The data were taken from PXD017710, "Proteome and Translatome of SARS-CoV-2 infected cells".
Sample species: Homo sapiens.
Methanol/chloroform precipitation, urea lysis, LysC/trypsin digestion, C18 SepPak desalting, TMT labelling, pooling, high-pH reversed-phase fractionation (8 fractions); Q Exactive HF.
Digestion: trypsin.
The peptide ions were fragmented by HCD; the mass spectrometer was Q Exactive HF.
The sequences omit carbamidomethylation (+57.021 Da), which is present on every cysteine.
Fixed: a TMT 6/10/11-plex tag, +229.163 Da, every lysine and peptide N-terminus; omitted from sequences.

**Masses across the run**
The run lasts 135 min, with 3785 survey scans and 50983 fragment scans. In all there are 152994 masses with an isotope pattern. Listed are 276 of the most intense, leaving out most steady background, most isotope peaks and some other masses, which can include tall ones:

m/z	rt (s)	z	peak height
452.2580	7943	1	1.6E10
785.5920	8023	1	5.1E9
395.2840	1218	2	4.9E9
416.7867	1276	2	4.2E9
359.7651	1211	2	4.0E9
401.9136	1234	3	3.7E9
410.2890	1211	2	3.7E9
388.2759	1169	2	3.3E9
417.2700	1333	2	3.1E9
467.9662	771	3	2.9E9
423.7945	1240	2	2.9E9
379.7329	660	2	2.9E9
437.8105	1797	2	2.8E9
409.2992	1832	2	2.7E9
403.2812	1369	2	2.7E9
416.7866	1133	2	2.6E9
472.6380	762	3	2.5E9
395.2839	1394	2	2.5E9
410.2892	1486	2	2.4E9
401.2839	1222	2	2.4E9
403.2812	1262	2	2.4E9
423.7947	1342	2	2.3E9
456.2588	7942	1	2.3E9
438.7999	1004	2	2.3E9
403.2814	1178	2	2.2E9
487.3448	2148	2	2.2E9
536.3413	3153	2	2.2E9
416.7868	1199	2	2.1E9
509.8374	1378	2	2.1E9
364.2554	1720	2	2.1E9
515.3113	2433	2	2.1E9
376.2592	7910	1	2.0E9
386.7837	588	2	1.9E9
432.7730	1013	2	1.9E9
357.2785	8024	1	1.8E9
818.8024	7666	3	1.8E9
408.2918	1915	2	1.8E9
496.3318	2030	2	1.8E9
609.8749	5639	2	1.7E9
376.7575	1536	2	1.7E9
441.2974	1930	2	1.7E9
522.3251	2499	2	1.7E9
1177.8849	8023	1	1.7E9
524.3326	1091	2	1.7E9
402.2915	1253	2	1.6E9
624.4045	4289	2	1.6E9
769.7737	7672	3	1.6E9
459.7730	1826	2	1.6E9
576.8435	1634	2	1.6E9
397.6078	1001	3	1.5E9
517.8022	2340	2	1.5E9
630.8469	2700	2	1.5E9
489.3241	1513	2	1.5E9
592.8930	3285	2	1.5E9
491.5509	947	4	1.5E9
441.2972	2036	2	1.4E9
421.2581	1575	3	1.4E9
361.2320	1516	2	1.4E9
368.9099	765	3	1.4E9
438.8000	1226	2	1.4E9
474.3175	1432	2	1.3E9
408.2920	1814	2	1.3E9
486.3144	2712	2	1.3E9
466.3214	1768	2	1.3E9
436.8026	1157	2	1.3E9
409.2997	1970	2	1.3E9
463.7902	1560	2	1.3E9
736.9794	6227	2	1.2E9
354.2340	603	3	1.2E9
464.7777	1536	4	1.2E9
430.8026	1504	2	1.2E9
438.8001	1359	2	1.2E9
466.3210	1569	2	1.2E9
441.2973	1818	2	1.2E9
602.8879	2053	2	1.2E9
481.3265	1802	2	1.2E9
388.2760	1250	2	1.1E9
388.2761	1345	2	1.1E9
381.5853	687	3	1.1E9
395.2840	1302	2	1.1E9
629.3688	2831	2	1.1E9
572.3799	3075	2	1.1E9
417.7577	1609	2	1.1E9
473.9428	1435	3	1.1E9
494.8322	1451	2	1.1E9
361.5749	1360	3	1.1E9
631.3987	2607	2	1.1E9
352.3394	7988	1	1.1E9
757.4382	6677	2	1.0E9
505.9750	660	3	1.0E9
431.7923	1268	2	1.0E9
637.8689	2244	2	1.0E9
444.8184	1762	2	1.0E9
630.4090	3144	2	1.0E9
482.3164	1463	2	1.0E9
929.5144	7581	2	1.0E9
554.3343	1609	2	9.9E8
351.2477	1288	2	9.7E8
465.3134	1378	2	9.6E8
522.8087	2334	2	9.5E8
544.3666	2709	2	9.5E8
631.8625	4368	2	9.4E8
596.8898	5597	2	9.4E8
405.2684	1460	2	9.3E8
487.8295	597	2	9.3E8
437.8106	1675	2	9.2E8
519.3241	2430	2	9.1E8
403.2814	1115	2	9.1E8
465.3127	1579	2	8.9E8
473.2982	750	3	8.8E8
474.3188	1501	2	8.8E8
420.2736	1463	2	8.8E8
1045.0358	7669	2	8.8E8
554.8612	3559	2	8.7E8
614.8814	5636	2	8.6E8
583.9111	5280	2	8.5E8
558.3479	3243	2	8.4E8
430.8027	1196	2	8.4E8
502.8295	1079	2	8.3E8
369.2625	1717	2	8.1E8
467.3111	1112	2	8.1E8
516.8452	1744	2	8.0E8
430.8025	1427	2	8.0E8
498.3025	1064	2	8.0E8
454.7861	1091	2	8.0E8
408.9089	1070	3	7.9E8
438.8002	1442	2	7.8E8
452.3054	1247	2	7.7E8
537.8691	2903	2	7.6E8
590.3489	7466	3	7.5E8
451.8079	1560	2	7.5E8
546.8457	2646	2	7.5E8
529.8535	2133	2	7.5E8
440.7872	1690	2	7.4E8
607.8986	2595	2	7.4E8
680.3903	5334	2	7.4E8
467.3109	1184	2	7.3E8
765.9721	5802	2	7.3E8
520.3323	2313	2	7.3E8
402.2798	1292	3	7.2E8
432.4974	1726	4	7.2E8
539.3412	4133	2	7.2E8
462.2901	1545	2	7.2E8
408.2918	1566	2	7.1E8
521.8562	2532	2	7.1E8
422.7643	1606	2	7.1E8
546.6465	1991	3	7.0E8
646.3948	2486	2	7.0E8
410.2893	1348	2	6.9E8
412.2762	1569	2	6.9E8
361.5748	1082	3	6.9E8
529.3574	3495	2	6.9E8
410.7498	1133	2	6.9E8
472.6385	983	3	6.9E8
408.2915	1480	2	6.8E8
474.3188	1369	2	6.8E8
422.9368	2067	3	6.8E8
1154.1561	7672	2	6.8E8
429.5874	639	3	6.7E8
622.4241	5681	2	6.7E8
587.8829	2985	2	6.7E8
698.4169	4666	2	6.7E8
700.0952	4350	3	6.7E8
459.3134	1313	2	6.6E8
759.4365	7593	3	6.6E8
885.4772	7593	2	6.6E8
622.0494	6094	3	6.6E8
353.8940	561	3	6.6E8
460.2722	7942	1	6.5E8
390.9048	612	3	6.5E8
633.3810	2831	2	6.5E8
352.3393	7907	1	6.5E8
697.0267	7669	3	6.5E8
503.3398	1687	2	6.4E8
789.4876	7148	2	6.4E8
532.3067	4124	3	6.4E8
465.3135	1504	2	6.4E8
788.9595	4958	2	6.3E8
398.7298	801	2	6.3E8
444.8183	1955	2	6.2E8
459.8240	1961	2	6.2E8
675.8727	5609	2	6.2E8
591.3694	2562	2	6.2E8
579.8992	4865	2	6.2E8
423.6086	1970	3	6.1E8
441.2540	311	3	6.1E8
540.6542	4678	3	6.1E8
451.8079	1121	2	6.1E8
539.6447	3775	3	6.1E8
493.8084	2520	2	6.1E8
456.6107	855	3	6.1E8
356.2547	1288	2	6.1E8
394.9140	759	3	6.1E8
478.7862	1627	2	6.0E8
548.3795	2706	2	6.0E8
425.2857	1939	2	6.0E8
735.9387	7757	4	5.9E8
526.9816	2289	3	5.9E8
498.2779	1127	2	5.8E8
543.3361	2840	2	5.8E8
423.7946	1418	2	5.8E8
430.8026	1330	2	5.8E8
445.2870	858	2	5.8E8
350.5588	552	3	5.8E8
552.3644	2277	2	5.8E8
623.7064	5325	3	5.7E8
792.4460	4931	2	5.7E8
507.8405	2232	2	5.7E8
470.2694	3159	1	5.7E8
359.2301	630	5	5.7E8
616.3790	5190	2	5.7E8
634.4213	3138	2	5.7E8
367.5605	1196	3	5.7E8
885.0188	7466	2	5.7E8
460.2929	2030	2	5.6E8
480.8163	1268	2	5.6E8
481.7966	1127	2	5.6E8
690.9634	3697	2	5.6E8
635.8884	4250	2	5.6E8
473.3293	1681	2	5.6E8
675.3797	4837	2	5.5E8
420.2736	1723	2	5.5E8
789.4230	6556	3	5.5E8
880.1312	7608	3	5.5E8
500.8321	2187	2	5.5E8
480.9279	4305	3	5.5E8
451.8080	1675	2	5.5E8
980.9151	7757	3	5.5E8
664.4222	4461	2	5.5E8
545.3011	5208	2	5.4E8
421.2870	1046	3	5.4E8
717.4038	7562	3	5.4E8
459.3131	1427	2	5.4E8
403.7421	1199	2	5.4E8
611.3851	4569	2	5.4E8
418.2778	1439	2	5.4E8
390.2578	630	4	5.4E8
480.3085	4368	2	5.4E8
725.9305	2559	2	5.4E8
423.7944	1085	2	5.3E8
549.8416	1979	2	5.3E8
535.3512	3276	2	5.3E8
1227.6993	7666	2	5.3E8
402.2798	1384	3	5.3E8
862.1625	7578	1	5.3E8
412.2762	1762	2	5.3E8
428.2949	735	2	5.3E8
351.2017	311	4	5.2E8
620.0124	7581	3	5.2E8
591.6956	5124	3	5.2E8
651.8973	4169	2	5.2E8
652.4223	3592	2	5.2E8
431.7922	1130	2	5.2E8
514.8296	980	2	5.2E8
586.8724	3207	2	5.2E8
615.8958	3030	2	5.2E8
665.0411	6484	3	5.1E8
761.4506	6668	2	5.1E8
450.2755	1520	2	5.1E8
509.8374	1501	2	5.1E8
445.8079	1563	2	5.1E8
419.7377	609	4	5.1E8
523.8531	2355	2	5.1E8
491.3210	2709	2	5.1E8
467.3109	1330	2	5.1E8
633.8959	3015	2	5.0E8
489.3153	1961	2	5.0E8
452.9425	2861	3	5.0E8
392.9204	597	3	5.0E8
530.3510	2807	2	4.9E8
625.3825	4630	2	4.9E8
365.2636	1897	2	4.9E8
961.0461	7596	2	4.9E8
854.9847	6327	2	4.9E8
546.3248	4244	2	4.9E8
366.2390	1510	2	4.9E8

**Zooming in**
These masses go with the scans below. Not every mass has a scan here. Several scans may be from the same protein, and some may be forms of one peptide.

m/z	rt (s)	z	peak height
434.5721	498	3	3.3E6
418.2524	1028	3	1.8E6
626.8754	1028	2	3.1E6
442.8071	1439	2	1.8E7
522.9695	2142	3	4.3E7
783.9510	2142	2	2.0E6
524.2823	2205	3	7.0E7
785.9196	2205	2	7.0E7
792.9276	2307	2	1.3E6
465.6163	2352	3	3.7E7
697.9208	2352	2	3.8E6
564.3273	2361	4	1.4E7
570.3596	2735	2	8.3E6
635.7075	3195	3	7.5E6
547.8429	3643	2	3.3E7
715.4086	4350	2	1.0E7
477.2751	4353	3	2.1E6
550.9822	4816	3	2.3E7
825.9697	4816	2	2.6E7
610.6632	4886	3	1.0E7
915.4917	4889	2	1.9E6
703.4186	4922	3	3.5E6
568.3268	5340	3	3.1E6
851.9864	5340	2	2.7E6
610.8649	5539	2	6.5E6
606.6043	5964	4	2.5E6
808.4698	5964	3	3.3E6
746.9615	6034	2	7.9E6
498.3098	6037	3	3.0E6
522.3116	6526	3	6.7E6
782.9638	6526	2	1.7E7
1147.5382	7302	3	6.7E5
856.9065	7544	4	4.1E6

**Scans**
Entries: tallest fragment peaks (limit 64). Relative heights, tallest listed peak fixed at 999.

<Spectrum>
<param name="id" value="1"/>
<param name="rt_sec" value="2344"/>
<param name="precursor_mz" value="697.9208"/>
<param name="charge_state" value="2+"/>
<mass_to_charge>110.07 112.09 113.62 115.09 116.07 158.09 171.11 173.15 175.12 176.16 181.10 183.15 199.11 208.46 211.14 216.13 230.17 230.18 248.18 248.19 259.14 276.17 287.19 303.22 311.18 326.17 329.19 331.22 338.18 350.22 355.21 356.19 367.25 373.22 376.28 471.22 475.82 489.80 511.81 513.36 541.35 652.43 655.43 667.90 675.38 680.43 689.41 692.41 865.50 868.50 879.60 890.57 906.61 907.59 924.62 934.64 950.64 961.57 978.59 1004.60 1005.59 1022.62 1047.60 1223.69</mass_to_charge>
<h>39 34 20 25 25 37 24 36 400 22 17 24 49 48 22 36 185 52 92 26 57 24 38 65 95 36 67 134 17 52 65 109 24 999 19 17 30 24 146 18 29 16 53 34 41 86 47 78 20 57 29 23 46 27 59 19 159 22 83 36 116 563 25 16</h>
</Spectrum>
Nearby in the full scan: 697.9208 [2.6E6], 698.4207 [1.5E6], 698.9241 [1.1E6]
Labelled peaks:
175.12: y1
276.17: y2
373.22: y3
331.22: b1
541.35: b3
907.59: b6
1022.62: b7
511.81: b7++
158.09: y1-NH3
259.14: y2-NH3
355.21: y3-H2O
356.19: y3-NH3
471.22: y4-NH3
1047.60: y9-NH3
680.43: b4-NH3
890.57: b6-NH3
1004.60: b7-H2O
1005.59: b7-NH3
303.22: a1
513.36: a3
879.60: a6
689.41: p-NH3++
171.11: PT-CO internal
181.10: PT-H2O internal
183.15: PL-CO internal
199.11: PT internal
211.14: PL internal
326.17: PLD internal
367.25: PLR internal
692.41: PLRPLD internal
112.09: imm R-NH3
230.17: intact tag
Putative peptide: TPLRPLDPTR
Reliability: firm, 99%
Runners-up: none
From: Eukaryotic translation initiation factor 4 gamma 1 (EIF4G1, Q04637)

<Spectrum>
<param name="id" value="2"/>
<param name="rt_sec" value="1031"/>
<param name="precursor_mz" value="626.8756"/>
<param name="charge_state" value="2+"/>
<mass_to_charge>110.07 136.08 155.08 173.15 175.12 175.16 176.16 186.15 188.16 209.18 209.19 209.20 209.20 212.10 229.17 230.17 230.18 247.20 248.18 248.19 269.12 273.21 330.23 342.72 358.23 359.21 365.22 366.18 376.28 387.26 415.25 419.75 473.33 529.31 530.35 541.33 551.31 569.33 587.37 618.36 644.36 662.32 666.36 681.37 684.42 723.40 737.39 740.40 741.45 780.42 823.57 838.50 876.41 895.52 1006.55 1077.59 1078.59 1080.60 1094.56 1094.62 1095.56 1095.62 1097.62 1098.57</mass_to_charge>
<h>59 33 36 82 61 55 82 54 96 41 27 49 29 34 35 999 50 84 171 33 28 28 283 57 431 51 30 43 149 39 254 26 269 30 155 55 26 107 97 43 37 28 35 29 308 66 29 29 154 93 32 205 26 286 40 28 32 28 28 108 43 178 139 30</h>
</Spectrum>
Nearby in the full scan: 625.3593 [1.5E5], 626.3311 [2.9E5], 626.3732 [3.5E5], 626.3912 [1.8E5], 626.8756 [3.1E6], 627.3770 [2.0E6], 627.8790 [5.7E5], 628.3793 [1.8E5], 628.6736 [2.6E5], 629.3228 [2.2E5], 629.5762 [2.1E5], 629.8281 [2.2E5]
Labelled peaks:
376.28: y1
473.33: y2
530.35: y3
587.37: y4
684.42: y5
342.72: y5++
741.45: y6
838.50: y7
419.75: y7++
895.52: y8
358.23: b1
415.25: b2
569.33: b4
723.40: b6
780.42: b7
551.31: b4-H2O
330.23: a1
387.26: a2
541.33: a4
618.36: p-NH3++
155.08: GP internal
212.10: GPG internal
269.12: GPGG internal
366.18: PGPGG internal
230.17: intact tag
Putative peptide: QGPGPGGPK
Reliability: firm, 99%
Runners-up: none
From: Splicing factor, proline- and glutamine-rich (SFPQ, P23246)

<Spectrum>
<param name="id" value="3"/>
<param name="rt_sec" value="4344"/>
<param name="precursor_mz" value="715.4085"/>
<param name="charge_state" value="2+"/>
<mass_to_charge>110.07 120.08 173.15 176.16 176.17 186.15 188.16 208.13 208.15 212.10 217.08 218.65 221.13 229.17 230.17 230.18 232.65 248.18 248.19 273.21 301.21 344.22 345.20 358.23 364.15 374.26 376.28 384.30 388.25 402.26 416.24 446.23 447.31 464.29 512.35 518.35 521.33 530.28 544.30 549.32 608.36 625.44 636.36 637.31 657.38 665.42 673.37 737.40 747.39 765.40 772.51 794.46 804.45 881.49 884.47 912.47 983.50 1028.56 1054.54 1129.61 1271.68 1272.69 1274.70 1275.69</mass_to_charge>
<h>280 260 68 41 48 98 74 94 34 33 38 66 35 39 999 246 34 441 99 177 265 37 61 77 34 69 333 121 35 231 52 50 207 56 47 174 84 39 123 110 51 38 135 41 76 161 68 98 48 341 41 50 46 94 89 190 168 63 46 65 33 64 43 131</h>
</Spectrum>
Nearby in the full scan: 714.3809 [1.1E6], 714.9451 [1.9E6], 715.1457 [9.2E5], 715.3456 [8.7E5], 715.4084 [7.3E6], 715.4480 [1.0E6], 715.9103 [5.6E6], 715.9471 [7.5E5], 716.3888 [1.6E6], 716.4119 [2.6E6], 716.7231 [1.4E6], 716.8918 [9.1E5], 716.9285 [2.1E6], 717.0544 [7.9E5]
Labelled peaks:
376.28: y1
447.31: y2
518.35: y3
665.42: y4
794.46: y5
881.49: y6
1028.56: y7
1129.61: y8
301.21: b1
402.26: b2
549.32: b3
636.36: b4
765.40: b5
912.47: b6
983.50: b7
1054.54: b8
747.39: b5-H2O
273.21: a1
374.26: a2
521.33: a3
608.36: a4
737.40: a5
884.47: a6
217.08: SE internal
364.15: FSE internal
120.08: imm F
230.17: intact tag
Putative peptide: ATFSEFAAK
Reliability: firm, 99%
Runners-up: none
From: Transcription elongation regulator 1 (TCERG1, O14776)

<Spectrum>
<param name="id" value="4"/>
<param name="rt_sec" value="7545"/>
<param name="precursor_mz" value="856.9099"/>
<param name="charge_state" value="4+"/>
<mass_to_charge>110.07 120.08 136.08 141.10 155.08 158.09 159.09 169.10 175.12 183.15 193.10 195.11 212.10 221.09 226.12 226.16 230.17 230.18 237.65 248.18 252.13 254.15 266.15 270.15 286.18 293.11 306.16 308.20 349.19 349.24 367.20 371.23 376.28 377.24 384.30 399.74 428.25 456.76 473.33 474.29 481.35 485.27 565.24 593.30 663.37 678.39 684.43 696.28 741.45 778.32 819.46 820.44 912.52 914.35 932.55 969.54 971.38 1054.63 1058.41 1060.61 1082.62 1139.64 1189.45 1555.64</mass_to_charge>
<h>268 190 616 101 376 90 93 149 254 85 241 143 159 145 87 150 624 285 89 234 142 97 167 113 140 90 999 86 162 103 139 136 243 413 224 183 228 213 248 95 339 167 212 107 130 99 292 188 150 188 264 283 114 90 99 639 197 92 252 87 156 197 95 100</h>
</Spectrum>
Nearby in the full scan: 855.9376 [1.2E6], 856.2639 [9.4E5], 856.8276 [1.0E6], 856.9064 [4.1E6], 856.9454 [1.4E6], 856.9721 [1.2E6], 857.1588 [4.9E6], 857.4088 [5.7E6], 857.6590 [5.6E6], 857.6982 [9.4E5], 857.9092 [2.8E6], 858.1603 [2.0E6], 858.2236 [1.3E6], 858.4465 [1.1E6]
Labelled peaks:
175.12: y1
306.16: y2
565.24: y5
696.28: y6
914.35: y8
971.38: y9
1058.41: y10
1189.45: y11
1555.64: y15
778.32: y15++
377.24: b1
474.29: b2
684.43: b4
741.45: b5
912.52: b8
969.54: b9
1082.62: b10
1139.64: b11
158.09: y1-NH3
349.24: a1
1054.63: a10
141.10: PA-CO internal
155.08: PG internal
169.10: PA internal
193.10: GY-CO internal
195.11: PP internal
212.10: NP internal
221.09: GY internal
252.13: PAT-H2O internal
254.15: PGV internal
266.15: PPA internal
270.15: PAT internal
293.11: YE internal
308.20: PPL internal
367.20: PPAT internal
120.08: imm F
136.08: imm Y
230.17: intact tag
Putative peptide: FPPLGGGGGIGYEANPGVPPATMSGSMMGSDMR
Reliability: firm, 99%
Runners-up: none
From: Splicing factor, proline- and glutamine-rich (SFPQ, P23246)

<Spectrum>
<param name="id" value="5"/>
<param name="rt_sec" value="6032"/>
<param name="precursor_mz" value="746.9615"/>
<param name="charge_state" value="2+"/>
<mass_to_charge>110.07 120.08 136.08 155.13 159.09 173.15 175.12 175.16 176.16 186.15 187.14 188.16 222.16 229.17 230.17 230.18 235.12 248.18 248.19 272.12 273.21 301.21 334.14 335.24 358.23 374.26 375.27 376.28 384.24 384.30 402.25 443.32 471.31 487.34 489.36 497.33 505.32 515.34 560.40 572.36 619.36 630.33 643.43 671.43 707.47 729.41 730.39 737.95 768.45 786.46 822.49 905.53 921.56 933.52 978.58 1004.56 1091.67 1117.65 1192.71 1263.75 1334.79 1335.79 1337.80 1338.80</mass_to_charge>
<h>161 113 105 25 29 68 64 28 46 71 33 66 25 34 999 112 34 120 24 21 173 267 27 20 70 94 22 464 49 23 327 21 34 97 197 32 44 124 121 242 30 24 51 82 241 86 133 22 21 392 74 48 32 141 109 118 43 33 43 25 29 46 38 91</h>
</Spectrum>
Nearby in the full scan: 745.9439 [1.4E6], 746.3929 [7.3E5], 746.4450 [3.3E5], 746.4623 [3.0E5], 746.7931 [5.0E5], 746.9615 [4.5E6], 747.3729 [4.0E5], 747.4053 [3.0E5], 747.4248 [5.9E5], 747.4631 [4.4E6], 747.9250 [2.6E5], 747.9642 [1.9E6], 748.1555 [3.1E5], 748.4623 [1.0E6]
Labelled peaks:
376.28: y1
489.36: y2
560.40: y3
707.47: y4
822.49: y5
921.56: y6
978.58: y7
1091.67: y8
1192.71: y9
301.21: b1
402.25: b2
515.34: b3
572.36: b4
671.43: b5
786.46: b6
933.52: b7
1004.56: b8
1117.65: b9
384.24: b2-H2O
497.33: b3-H2O
768.45: b6-H2O
273.21: a1
374.26: a2
487.34: a3
643.43: a5
905.53: a7
737.95: p-H2O++
272.12: GVD internal
334.14: DFA internal
120.08: imm F
230.17: intact tag
Putative peptide: ATIGVDFALK
Reliability: firm, 99%
Runners-up: none
From: Ras-related protein Rab-32 (RAB32, Q13637) (or a close relative)

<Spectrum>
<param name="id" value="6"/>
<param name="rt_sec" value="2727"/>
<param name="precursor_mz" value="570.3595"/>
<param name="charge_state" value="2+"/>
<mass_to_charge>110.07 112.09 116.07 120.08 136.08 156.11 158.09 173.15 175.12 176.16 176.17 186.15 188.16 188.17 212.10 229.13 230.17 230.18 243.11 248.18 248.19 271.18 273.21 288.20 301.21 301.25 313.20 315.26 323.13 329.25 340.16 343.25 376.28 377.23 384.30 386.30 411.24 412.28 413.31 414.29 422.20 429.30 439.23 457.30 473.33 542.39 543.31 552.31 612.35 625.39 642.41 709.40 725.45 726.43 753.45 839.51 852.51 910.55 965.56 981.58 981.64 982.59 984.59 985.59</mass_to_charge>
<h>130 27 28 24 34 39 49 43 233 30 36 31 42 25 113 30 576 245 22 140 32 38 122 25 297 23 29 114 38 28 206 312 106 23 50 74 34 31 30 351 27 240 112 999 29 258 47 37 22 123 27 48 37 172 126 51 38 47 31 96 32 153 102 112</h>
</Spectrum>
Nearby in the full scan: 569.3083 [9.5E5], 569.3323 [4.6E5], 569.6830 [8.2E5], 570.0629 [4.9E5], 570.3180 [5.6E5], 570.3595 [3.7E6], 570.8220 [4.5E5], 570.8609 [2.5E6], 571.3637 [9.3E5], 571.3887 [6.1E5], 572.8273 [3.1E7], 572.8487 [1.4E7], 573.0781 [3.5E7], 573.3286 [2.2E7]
Labelled peaks:
175.12: y1
288.20: y2
726.43: y6
839.51: y7
301.21: b1
414.29: b2
625.39: b4
753.45: b5
852.51: b6
158.09: y1-NH3
271.18: y2-NH3
612.35: y5-NH3
709.40: y6-NH3
273.21: a1
386.30: a2
725.45: a5
340.16: PNQ internal
439.23: PNQV internal
552.31: PNQVI internal
112.09: imm R-NH3
230.17: intact tag
Putative peptide: AIPNQVIR
Reliability: firm, 99%
Runners-up: none
From: a variant or close relative of Dynamin-2 (DNM2, P50570)

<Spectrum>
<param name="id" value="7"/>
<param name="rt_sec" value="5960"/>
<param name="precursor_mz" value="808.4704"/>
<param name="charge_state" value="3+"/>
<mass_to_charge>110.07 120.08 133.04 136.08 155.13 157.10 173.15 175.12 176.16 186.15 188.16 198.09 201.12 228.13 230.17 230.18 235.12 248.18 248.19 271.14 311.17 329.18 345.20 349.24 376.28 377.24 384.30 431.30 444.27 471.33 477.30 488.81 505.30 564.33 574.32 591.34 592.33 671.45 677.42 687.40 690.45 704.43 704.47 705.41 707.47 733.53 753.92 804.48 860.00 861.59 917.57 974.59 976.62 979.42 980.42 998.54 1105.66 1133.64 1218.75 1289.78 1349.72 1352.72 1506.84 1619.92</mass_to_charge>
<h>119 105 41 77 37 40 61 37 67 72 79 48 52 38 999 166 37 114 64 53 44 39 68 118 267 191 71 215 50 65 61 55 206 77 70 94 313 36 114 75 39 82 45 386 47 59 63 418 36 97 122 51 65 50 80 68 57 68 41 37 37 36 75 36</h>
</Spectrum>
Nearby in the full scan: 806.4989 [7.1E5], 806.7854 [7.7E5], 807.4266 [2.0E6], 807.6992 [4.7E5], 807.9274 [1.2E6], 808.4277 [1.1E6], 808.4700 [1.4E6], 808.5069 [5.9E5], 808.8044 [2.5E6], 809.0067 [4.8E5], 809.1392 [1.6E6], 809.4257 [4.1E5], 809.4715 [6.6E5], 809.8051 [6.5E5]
Labelled peaks:
376.28: y1
733.53: y2
861.59: y3
431.30: y3++
976.62: y4
488.81: y4++
1105.66: y5
1218.75: y6
1289.78: y7
1506.84: y9
753.92: y9++
1619.92: y10
860.00: y11++
377.24: b1
505.30: b2
592.33: b3
705.41: b4
804.48: b5
917.57: b6
974.59: b7
574.32: b3-H2O
687.40: b4-H2O
349.24: a1
477.30: a2
564.33: a3
677.42: a4
201.12: SI internal
311.17: QSI-H2O internal
329.18: QSI internal
120.08: imm F
133.04: imm C(cam)
230.17: intact tag
Putative peptide: FQSIVIGCALEDQKK
Reliability: firm, 99%
Runners-up: none
From: BAG family molecular chaperone regulator 2 (BAG2, O95816)

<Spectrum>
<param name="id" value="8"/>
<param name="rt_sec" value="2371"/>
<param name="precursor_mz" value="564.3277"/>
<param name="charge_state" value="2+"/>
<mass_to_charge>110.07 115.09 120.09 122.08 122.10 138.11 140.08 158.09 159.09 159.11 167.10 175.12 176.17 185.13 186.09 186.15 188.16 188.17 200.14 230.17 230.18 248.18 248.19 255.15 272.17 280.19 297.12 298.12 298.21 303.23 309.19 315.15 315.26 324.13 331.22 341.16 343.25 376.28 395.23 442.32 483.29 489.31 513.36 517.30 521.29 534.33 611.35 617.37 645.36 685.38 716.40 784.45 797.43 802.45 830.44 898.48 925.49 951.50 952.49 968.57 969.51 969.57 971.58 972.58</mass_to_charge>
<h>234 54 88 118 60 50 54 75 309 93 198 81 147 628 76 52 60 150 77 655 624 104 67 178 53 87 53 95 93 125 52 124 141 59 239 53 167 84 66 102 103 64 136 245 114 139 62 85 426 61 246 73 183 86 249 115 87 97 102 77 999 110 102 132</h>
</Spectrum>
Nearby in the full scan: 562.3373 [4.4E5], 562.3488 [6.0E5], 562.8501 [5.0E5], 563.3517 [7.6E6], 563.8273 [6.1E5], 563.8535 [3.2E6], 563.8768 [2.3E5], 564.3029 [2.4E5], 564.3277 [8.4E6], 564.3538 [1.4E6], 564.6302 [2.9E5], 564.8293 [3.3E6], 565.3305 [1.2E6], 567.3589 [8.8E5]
Labelled peaks: none
Putative peptide: no confident match

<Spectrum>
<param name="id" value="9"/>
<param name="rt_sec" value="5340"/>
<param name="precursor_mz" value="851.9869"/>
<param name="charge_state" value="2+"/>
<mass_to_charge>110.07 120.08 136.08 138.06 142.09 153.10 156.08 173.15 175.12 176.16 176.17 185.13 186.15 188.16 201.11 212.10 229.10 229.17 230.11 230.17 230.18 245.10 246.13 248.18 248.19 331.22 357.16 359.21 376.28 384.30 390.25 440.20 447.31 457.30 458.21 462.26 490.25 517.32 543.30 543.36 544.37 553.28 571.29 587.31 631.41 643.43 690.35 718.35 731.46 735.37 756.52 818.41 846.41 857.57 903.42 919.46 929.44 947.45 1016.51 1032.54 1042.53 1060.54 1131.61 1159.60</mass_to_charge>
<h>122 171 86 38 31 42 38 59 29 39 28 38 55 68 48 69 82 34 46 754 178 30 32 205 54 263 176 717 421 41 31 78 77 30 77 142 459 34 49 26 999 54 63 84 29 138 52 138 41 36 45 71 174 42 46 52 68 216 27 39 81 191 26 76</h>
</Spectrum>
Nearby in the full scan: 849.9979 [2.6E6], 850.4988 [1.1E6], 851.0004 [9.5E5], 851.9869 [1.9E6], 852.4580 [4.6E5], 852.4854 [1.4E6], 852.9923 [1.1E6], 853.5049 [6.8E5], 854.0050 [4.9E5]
Labelled peaks:
376.28: y1
447.31: y2
544.37: y3
643.43: y4
756.52: y5
857.57: y6
359.21: b1
490.25: b2
587.31: b3
718.35: b4
846.41: b5
947.45: b6
1060.54: b7
1159.60: b8
929.44: b6-H2O
1042.53: b7-H2O
331.22: a1
462.26: a2
690.35: a4
818.41: a5
919.46: a6
1032.54: a7
1131.61: a8
201.11: MP-CO internal
212.10: QT-H2O internal
229.10: MP internal
230.11: QT internal
357.16: PMQ internal
458.21: PMQT internal
571.29: PMQTL internal
230.17: intact tag
Putative peptide: EMPMQTLVPAK
Reliability: firm, 99%
Runners-up: none
From: Prosaposin (PSAP, P07602)

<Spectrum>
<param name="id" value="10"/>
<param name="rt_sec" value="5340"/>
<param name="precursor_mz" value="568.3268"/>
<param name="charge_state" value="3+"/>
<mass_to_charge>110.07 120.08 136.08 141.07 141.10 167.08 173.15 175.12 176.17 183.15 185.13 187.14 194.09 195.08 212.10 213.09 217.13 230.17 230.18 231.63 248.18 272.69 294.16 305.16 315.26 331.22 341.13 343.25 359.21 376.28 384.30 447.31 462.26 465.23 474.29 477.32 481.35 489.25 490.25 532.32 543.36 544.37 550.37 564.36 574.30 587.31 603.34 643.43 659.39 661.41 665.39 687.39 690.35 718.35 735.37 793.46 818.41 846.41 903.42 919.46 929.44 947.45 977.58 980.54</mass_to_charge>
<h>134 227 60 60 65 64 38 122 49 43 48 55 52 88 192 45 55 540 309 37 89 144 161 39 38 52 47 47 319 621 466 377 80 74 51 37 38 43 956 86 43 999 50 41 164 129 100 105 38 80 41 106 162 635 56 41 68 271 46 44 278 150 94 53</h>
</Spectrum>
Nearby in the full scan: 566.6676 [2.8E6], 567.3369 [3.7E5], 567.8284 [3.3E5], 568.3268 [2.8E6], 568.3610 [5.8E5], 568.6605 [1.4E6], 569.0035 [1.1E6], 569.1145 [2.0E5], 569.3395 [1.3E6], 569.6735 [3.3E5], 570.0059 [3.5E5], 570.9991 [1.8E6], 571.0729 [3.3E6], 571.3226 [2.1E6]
The same neutral mass as scan 9, at another charge and at about the same time. Shared peaks include scan 9's b3, b4, b5, b6, y1, y2, y3 and y4.
Labelled peaks:
376.28: y1
447.31: y2
544.37: y3
272.69: y3++
643.43: y4
359.21: b1
490.25: b2
587.31: b3
718.35: b4
846.41: b5
947.45: b6
929.44: b6-H2O
331.22: a1
462.26: a2
690.35: a4
818.41: a5
919.46: a6
230.17: intact tag
Putative peptide: EMPMQTLVPAK
Reliability: firm, 99%
Runners-up: none
From: Prosaposin (PSAP, P07602)

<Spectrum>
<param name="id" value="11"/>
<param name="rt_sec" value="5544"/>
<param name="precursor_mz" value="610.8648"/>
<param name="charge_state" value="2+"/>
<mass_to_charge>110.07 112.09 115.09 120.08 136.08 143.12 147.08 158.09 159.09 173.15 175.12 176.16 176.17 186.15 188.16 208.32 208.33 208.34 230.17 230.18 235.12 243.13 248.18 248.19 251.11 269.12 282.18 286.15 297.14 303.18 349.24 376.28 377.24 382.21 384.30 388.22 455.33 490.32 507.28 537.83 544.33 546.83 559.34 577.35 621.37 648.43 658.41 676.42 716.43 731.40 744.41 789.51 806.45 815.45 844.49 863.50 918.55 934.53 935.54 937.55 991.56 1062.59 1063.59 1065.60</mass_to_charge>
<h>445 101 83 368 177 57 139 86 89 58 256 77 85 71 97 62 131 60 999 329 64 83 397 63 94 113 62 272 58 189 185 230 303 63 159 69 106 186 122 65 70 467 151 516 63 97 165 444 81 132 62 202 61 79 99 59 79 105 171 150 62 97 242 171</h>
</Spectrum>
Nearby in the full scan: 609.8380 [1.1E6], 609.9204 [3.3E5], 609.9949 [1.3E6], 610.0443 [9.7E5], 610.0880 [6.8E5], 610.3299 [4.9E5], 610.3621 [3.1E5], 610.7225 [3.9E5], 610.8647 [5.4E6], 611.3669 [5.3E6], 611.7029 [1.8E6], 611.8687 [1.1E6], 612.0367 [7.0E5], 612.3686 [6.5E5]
Labelled peaks:
147.08: y1
303.18: y2
731.40: y6
844.49: y7
377.24: b1
490.32: b2
577.35: b3
676.42: b4
789.51: b5
918.55: b6
537.83: b7++
286.15: y2-NH3
559.34: b3-H2O
658.41: b4-H2O
349.24: a1
648.43: a4
112.09: imm R-NH3
120.08: imm F
230.17: intact tag
Putative peptide: FLSVLERQ
Reliability: firm, 99%
Runners-up: none
From: Epoxide hydrolase 1 (EPHX1, P07099)

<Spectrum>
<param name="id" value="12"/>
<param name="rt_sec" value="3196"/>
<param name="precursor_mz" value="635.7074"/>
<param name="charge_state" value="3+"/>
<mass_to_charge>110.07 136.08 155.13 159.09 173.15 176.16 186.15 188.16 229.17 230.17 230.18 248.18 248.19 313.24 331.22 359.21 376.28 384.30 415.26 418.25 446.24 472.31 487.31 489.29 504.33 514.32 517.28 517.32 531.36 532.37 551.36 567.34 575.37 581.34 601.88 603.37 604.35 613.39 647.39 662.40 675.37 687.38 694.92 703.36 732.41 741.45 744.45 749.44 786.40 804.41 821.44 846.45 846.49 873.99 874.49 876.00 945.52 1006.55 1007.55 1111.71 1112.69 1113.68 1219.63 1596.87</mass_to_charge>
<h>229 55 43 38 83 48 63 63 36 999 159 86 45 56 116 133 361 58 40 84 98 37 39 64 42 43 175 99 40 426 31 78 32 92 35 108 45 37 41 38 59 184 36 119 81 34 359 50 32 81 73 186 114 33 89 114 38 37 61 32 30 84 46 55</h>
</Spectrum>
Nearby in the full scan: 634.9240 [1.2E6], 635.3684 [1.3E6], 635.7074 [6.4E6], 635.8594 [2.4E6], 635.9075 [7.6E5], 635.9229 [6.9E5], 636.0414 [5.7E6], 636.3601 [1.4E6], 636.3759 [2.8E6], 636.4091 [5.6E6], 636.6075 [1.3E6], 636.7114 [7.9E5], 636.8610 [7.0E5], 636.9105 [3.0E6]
Labelled peaks:
376.28: y1
532.37: y3
647.39: y4
744.45: y5
551.36: y6++
601.88: y7++
694.92: y8++
359.21: b1
446.24: b2
517.28: b3
703.36: b4
804.41: b5
581.34: b6++
687.38: b8++
786.40: b5-H2O
331.22: a1
418.25: a2
489.29: a3
675.37: a4
159.09: imm W
230.17: intact tag
Putative peptide: ESAWTKPDGVK
Reliability: firm, 99%
Runners-up: none
From: Transcription elongation regulator 1 (TCERG1, O14776)

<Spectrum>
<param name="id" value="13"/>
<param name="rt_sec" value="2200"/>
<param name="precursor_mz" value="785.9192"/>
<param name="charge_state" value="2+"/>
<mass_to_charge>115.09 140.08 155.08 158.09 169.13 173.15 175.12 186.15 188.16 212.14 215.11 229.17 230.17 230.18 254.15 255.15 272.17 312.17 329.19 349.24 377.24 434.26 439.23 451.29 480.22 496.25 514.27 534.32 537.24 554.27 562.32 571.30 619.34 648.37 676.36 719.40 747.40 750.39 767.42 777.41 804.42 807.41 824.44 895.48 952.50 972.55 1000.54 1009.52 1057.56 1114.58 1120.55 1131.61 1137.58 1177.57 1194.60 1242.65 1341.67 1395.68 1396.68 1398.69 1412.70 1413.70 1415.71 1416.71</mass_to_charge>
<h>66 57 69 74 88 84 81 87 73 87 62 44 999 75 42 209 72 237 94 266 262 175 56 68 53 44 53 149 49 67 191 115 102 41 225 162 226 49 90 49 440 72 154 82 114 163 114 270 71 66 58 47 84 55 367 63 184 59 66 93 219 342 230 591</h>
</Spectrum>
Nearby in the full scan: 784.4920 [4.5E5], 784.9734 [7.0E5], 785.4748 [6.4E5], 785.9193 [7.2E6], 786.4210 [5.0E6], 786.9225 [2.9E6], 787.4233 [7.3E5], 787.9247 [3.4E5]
Labelled peaks:
175.12: y1
272.17: y2
329.19: y3
514.27: y5
571.30: y6
767.42: y8
824.44: y9
895.48: y10
952.50: y11
1009.52: y12
1137.58: y13
1194.60: y14
377.24: b1
434.26: b2
562.32: b3
619.34: b4
676.36: b5
747.40: b6
804.42: b7
1000.54: b9
1057.56: b10
1114.58: b11
1242.65: b12
158.09: y1-NH3
255.15: y2-NH3
312.17: y3-NH3
554.27: y6-NH3
750.39: y8-NH3
807.41: y9-NH3
1120.55: y13-NH3
1177.57: y14-NH3
349.24: a1
534.32: a3
648.37: a5
719.40: a6
972.55: a9
777.41: p-NH3++
155.08: GP internal
254.15: GPV internal
439.23: PVGGQ internal
496.25: PVGGQG internal
230.17: intact tag
Putative peptide: FGQGGAGPVGGQGPR
Reliability: firm, 99%
Runners-up: none
From: Splicing factor, proline- and glutamine-rich (SFPQ, P23246)

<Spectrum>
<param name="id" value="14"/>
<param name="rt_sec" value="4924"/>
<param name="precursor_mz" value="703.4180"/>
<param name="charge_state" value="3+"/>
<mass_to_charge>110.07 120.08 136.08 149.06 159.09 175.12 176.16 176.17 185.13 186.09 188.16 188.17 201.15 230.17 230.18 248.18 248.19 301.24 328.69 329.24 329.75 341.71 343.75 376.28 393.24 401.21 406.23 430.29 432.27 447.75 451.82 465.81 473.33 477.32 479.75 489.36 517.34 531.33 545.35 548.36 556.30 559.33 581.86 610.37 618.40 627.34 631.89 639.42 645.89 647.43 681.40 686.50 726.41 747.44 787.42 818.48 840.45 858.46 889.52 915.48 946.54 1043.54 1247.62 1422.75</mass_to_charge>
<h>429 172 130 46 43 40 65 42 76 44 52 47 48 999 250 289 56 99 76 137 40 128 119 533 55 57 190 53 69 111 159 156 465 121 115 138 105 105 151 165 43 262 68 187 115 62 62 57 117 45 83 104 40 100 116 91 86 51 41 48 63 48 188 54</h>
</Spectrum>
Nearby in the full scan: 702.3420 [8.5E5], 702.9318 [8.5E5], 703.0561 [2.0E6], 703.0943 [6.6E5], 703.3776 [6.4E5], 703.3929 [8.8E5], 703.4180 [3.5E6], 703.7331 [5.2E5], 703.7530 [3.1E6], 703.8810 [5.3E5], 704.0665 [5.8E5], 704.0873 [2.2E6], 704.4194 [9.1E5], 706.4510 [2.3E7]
Labelled peaks:
376.28: y1
489.36: y2
618.40: y3
747.44: y4
818.48: y5
889.52: y6
946.54: y7
1422.75: y11
329.24: b1
686.50: b2
343.75: b2++
465.81: b4++
531.33: b5++
581.86: b6++
610.37: b7++
645.89: b8++
681.40: b9++
301.24: a1
120.08: imm F
230.17: intact tag
Putative peptide: VKPFMTGAAEQ(+0.98)IK
Reliability: firm, 99%
Runners-up: none
From: Translationally-controlled tumor protein (TPT1, P13693) (or a close relative)

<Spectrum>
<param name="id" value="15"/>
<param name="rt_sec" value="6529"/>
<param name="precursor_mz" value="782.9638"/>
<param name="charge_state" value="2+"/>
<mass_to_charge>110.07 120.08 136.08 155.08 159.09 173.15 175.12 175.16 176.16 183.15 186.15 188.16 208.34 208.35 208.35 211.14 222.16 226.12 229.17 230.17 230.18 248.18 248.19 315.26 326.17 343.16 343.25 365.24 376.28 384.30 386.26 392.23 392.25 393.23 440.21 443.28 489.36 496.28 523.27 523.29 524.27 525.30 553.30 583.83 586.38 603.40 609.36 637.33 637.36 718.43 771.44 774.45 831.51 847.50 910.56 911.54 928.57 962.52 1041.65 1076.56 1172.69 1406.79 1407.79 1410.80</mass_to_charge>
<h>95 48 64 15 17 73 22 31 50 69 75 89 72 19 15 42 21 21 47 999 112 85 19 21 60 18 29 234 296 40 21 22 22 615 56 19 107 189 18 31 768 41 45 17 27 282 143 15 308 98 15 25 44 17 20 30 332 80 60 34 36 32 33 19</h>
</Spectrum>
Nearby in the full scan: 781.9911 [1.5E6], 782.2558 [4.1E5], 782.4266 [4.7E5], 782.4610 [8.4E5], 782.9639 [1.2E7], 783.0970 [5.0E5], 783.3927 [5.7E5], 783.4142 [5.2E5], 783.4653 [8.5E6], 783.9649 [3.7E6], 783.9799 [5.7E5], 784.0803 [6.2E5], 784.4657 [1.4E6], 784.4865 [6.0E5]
Labelled peaks:
376.28: y1
489.36: y2
603.40: y3
718.43: y4
831.51: y5
928.57: y6
1041.65: y7
1172.69: y8
393.23: b1
524.27: b2
637.36: b3
847.50: b5
962.52: b6
1076.56: b7
586.38: y3-NH3
910.56: y6-H2O
911.54: y6-NH3
365.24: a1
496.28: a2
609.36: a3
774.45: p-NH3++
183.15: LP-CO internal
211.14: LP internal
326.17: PLD internal
343.16: LDN internal
440.21: PLDN internal
553.30: PLDNL internal
136.08: imm Y
230.17: intact tag
Putative peptide: YMLPLDNLK
Reliability: firm, 99%
Runners-up: none
From: Dynamin-2 (DNM2, P50570) (or a close relative)

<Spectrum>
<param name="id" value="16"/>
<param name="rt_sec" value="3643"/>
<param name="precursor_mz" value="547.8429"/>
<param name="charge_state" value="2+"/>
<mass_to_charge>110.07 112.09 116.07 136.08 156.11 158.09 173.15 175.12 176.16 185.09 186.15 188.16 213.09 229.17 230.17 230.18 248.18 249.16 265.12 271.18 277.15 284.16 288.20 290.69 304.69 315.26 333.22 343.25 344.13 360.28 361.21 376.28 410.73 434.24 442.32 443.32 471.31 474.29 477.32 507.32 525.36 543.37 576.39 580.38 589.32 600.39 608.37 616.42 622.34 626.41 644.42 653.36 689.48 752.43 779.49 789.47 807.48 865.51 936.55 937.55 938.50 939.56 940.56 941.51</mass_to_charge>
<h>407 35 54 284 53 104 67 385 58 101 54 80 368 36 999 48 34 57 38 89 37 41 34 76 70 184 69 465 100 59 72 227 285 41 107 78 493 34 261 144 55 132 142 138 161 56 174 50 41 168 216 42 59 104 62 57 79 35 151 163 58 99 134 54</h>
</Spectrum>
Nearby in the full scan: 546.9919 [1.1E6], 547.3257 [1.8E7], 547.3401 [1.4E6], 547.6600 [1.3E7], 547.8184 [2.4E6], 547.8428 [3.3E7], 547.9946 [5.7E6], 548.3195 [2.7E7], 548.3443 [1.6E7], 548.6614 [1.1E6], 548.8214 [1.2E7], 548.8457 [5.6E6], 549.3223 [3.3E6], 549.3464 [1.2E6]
Labelled peaks:
175.12: y1
288.20: y2
653.36: y5
752.43: y6
343.25: b1
442.32: b2
543.37: b3
644.42: b4
807.48: b5
158.09: y1-NH3
271.18: y2-NH3
434.24: y3-NH3
525.36: b3-H2O
626.41: b4-H2O
789.47: b5-H2O
315.26: a1
616.42: a4
779.49: a5
112.09: imm R-NH3
136.08: imm Y
230.17: intact tag
Putative peptide: IVTTYIR
Reliability: firm, 99%
Runners-up: none
From: Dynamin-2 (DNM2, P50570)

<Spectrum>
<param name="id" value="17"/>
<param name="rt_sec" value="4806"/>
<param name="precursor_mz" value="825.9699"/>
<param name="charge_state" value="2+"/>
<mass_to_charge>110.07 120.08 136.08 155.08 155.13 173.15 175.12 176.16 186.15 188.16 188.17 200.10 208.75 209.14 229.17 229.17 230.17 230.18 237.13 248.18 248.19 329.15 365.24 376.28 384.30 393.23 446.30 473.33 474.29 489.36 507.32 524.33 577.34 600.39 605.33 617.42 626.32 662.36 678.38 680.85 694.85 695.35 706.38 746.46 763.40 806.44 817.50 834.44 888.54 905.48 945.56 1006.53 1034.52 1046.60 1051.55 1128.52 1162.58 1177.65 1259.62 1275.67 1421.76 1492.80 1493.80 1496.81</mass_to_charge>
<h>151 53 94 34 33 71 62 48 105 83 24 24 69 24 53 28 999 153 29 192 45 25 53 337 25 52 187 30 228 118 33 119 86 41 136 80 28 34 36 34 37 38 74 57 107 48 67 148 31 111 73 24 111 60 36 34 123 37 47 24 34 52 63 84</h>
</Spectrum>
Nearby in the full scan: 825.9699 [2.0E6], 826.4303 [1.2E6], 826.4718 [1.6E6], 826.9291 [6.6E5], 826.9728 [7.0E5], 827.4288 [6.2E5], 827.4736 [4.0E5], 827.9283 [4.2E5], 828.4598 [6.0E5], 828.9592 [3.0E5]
Labelled peaks:
376.28: y1
489.36: y2
617.42: y3
746.46: y4
817.50: y5
888.54: y6
945.56: y7
1046.60: y8
1177.65: y9
474.29: b2
605.33: b3
706.38: b4
763.40: b5
834.44: b6
905.48: b7
1034.52: b8
1162.58: b9
1275.67: b10
600.39: y3-NH3
446.30: a2
577.34: a3
678.38: a4
806.44: a6
1006.53: a8
200.10: GAA internal
329.15: AEQ internal
120.08: imm F
230.17: intact tag
Putative peptide: PFMTGAAEQIK
Reliability: firm, 99%
Runners-up: none
From: Translationally-controlled tumor protein (TPT1, P13693) (or a close relative)

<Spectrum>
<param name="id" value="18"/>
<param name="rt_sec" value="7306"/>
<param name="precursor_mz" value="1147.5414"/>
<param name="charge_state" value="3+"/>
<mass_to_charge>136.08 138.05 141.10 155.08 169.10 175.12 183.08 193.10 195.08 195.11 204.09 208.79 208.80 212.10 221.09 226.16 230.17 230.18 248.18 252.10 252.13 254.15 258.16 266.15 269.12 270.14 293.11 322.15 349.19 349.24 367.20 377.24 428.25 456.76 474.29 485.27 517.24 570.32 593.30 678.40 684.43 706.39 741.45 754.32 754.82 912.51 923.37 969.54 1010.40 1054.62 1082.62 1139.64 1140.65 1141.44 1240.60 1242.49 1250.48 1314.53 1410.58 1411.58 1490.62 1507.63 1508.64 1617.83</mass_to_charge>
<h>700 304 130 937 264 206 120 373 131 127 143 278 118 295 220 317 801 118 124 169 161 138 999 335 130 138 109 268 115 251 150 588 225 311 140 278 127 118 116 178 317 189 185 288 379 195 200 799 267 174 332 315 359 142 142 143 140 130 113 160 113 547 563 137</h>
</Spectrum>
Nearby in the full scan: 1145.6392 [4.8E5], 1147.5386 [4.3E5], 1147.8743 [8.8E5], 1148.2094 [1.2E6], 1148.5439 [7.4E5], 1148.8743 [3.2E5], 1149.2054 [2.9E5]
Relative to scan 4, the neutral mass is about 15.99 Da heavier. Recurring here: that scan's b2, b4, b5, b8, b9, b10, b11 and y1. Moved by the same mass: scan 4's y2 to 322.15.
Labelled peaks:
175.12: y1
322.15: y2
377.24: b1
474.29: b2
684.43: b4
741.45: b5
912.51: b8
969.54: b9
1082.62: b10
1139.64: b11
258.16: y2-CH4SO
517.24: y5-CH4SO
923.37: y9-CH4SO
1010.40: y10-CH4SO
1141.44: y11-CH4SO
1242.49: y12-CH4SO
1410.58: y14-CH4SO
1507.63: y15-CH4SO
349.24: a1
1054.62: a10
252.13: PAT-H2O internal
254.15: PGV internal
266.15: PPA internal
269.12: NPG internal
270.14: PAT internal
367.20: PPAT internal
136.08: imm Y
230.17: intact tag
1140.65: b11 M+1
1411.58: y14-CH4SO M+1
1508.64: y15-CH4SO M+1
Putative peptide: FPPLGGGGGIGYEANPGVPPATMSGSMMGSDM(+15.99)R
Reliability: fair, 80%
Runners-up: none
From: Splicing factor, proline- and glutamine-rich (SFPQ, P23246), if the peptide is right

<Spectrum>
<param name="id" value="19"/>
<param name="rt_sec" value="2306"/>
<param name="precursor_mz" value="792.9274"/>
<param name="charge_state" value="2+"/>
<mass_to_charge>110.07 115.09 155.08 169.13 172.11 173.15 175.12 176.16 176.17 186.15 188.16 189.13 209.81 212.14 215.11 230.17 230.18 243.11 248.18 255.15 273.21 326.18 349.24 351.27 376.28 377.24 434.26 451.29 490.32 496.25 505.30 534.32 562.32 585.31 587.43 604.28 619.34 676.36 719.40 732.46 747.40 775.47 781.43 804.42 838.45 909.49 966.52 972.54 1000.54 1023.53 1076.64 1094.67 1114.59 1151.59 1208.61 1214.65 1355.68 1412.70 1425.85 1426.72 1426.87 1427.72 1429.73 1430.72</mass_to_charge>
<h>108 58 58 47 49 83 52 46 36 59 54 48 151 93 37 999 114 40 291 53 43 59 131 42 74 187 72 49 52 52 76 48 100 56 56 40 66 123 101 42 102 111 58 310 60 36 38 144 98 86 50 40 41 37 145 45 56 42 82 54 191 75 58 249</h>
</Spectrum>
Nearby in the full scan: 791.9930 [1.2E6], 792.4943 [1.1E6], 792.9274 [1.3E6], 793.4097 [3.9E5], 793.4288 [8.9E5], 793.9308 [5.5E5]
Against scan 13, the neutral mass is about 14.02 Da heavier. Recurring here: that scan's b2, b3, b4, b5, b6, b7, b9 and b11. Moved by the same mass: that scan's y1 to 189.13, y6 to 585.31, y8 to 781.43, y9 to 838.45, y10 to 909.49.
Labelled peaks:
189.13: y1
585.31: y6
781.43: y8
838.45: y9
909.49: y10
966.52: y11
1023.53: y12
1151.59: y13
1208.61: y14
377.24: b1
434.26: b2
562.32: b3
619.34: b4
676.36: b5
747.40: b6
804.42: b7
1000.54: b9
1114.59: b11
172.11: y1-NH3
326.18: y3-NH3
349.24: a1
534.32: a3
719.40: a6
972.54: a9
243.11: GQG internal
496.25: PVGGQG internal
230.17: intact tag
Putative peptide: FGQGGAGPVGGQGPR(+14.02)
Reliability: fair, 70%
Runners-up: none
From: Splicing factor, proline- and glutamine-rich (SFPQ, P23246), if the peptide is right

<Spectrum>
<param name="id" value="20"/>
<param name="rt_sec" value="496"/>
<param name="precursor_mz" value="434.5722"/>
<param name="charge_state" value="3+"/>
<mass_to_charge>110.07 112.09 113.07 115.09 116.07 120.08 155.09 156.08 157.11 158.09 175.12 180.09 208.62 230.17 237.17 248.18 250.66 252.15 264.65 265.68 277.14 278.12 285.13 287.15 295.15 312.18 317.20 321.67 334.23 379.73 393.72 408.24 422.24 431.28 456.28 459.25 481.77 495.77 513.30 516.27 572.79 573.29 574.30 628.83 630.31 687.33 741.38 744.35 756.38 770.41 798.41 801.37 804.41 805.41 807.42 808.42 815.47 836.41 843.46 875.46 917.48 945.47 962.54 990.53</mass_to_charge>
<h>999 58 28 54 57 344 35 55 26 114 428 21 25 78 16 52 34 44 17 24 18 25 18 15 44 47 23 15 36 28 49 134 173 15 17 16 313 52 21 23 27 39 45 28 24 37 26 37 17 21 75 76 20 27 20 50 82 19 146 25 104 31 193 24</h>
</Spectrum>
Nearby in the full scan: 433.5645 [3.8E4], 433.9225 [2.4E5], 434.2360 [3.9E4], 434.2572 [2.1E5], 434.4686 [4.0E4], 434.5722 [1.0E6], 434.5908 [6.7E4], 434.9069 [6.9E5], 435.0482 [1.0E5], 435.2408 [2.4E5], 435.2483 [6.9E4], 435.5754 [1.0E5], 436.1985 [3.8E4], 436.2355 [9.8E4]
Labelled peaks:
175.12: y1
312.18: y2
459.25: y3
516.27: y4
573.29: y5
287.15: y5++
630.31: y6
687.33: y7
744.35: y8
801.37: y9
317.20: b1
393.72: b7++
843.46: b8
422.24: b8++
990.53: b9
495.77: b9++
157.11: y1-H2O
158.09: y1-NH3
295.15: y2-NH3
815.47: a8
962.54: a9
285.13: FH internal
110.07: imm H
112.09: imm R-NH3
120.08: imm F
230.17: intact tag
Putative peptide: SR(+28.03)GGGGGGFHR
Reliability: good, 90%
Runners-up: none
From: Splicing factor, proline- and glutamine-rich (SFPQ, P23246)

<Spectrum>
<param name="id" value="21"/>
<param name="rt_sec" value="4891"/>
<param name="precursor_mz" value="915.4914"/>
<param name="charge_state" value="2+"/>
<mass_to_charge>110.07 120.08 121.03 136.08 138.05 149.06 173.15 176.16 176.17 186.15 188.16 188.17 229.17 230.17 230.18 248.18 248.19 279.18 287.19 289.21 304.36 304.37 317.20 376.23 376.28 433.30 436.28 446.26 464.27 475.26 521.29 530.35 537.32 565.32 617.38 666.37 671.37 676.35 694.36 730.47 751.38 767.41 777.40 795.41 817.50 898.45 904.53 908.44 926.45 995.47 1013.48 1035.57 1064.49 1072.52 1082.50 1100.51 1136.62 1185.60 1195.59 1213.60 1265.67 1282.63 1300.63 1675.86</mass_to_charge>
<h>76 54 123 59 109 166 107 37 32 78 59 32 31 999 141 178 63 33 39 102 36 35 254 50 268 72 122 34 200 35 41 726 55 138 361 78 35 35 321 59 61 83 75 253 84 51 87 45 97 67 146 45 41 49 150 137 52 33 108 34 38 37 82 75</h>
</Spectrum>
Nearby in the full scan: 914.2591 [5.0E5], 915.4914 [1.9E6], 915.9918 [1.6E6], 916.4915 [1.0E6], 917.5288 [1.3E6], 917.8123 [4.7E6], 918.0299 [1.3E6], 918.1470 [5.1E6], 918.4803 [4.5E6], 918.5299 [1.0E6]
Labelled peaks:
376.28: y1
433.30: y2
530.35: y3
617.38: y4
730.47: y5
817.50: y6
904.53: y7
1035.57: y8
1136.62: y9
1265.67: y10
317.20: b1
464.27: b2
565.32: b3
694.36: b4
795.41: b5
926.45: b6
1013.48: b7
1100.51: b8
1213.60: b9
1300.63: b10
446.26: b2-H2O
676.35: b4-H2O
777.40: b5-H2O
908.44: b6-H2O
995.47: b7-H2O
1082.50: b8-H2O
1195.59: b9-H2O
1282.63: b10-H2O
289.21: a1
436.28: a2
537.32: a3
666.37: a4
767.41: a5
898.45: a6
1072.52: a8
1185.60: a9
120.08: imm F
230.17: intact tag
Putative peptide: SFTETMSSLSPGK
Reliability: firm, 99%
Runners-up: none
From: MYG1 exonuclease (MYG1, Q9HB07)

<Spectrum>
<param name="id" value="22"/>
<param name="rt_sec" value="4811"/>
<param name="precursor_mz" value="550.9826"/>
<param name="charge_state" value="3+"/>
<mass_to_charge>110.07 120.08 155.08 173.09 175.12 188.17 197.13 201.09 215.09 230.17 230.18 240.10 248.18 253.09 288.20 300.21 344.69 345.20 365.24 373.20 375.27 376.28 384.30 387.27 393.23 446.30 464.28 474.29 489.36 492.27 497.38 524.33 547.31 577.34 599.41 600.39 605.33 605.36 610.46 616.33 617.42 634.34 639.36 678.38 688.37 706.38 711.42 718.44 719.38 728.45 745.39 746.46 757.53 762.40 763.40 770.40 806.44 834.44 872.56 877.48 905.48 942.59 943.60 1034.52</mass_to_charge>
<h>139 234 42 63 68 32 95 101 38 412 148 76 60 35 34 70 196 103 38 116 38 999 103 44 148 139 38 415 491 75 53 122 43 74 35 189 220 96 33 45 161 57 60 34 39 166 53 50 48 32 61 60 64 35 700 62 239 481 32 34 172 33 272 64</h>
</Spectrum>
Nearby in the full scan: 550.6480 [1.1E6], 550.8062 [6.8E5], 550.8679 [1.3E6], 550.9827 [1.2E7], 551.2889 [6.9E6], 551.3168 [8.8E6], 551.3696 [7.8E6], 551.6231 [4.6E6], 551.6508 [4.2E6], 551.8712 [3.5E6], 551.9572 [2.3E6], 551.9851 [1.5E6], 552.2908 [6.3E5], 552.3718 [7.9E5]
Same neutral mass as scan 17, in a different charge state and at about the same time. Recurring here: scan 17's b5, b6, b7, b8, y1, y2, y3 and y4.
Labelled peaks:
376.28: y1
489.36: y2
617.42: y3
746.46: y4
474.29: b2
605.33: b3
706.38: b4
763.40: b5
834.44: b6
905.48: b7
1034.52: b8
599.41: y3-H2O
600.39: y3-NH3
728.45: y4-H2O
464.28: y7-H2O++
688.37: b4-H2O
745.39: b5-H2O
446.30: a2
577.34: a3
678.38: a4
806.44: a6
877.48: a7
173.09: AE-CO internal
201.09: AE internal
120.08: imm F
230.17: intact tag
Putative peptide: PFMTGAAEQIK
Reliability: firm, 99%
Runners-up: none
From: Translationally-controlled tumor protein (TPT1, P13693) (or a close relative)

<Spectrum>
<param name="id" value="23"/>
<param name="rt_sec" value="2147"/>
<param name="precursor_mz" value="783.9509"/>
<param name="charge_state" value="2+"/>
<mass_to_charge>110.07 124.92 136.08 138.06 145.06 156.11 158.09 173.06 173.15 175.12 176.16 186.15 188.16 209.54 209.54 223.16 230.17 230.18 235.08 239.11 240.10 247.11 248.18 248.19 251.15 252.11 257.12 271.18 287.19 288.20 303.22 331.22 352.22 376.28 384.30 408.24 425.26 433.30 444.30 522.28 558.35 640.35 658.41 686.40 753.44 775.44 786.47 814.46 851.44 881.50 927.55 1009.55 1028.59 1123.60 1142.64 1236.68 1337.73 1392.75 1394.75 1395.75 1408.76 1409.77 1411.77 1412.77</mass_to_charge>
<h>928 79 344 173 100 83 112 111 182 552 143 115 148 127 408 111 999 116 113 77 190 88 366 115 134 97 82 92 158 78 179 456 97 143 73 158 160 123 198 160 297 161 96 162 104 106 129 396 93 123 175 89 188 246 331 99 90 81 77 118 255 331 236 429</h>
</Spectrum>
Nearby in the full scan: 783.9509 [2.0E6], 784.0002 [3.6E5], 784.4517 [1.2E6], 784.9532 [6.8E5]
Labelled peaks:
175.12: y1
288.20: y2
425.26: y3
640.35: y5
753.44: y6
881.50: y7
1009.55: y8
1123.60: y9
1236.68: y10
331.22: b1
444.30: b2
558.35: b3
686.40: b4
814.46: b5
927.55: b6
1028.59: b7
1142.64: b8
158.09: y1-NH3
271.18: y2-NH3
408.24: y3-NH3
522.28: y4-NH3
303.22: a1
658.41: a4
786.47: a5
775.44: p-NH3++
223.16: HI-CO internal
251.15: HI internal
252.11: NH internal
257.12: QQ internal
110.07: imm H
230.17: intact tag
Putative peptide: TLNQQLTNHIR
Reliability: firm, 99%
Runners-up: none
From: Dynamin-2 (DNM2, P50570)

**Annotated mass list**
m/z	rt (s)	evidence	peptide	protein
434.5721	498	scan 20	SR(+28.03)GGGGGGFHR	SFPQ
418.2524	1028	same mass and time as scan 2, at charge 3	QGPGPGGPK	SFPQ
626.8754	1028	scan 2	QGPGPGGPK	SFPQ
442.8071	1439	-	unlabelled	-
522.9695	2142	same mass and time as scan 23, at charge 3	TLNQQLTNHIR	DNM2
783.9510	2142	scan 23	TLNQQLTNHIR	DNM2
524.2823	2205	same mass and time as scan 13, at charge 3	FGQGGAGPVGGQGPR	SFPQ
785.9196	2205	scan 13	FGQGGAGPVGGQGPR	SFPQ
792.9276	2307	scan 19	FGQGGAGPVGGQGPR(+14.02) (uncertain)	SFPQ, if the peptide is right
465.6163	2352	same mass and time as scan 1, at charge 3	TPLRPLDPTR	EIF4G1
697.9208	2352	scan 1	TPLRPLDPTR	EIF4G1
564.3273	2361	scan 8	unlabelled	-
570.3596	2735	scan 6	AIPNQVIR	a variant or close relative of DNM2
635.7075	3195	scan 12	ESAWTKPDGVK	TCERG1
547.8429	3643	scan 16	IVTTYIR	DNM2
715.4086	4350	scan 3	ATFSEFAAK	TCERG1
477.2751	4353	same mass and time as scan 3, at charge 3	ATFSEFAAK	TCERG1
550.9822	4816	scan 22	PFMTGAAEQIK	TPT1 (or a close relative)
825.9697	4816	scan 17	PFMTGAAEQIK	TPT1 (or a close relative)
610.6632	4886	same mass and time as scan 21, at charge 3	SFTETMSSLSPGK	MYG1
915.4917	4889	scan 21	SFTETMSSLSPGK	MYG1
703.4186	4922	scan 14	VKPFMTGAAEQ(+0.98)IK	TPT1 (or a close relative)
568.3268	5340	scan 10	EMPMQTLVPAK	PSAP
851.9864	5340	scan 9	EMPMQTLVPAK	PSAP
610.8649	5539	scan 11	FLSVLERQ	EPHX1
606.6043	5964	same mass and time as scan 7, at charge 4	FQSIVIGCALEDQKK	BAG2
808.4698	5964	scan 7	FQSIVIGCALEDQKK	BAG2
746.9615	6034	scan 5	ATIGVDFALK	RAB32 (or a close relative)
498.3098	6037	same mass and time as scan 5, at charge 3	ATIGVDFALK	RAB32 (or a close relative)
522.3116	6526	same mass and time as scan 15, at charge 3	YMLPLDNLK	DNM2 (or a close relative)
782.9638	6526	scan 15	YMLPLDNLK	DNM2 (or a close relative)
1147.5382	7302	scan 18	FPPLGGGGGIGYEANPGVPPATMSGSMMGSDM(+15.99)R (uncertain)	SFPQ, if the peptide is right
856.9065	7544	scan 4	FPPLGGGGGIGYEANPGVPPATMSGSMMGSDMR	SFPQ

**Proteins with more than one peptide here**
- Scans 2, 4, 13 and 20: 4 peptides of Splicing factor, proline- and glutamine-rich (SFPQ, P23246). These scans cover residues 8-18, 200-208, 631-663 and 667-681 of its 707 residues. Scans 18 and 19 may belong here too.
- Scans 3 and 12: 2 peptides of Transcription elongation regulator 1 (TCERG1, O14776). These scans cover residues 156-166 and 745-753 of its 1098 residues.
- Scans 6, 15, 16 and 23: 4 peptides of Dynamin-2 (DNM2, P50570) or of its close relatives.
- Scans 14, 17 and 22: 2 peptides of Translationally-controlled tumor protein (TPT1, P13693). These scans cover residues 111-123 of its 172 residues. Each could also come from a close relative.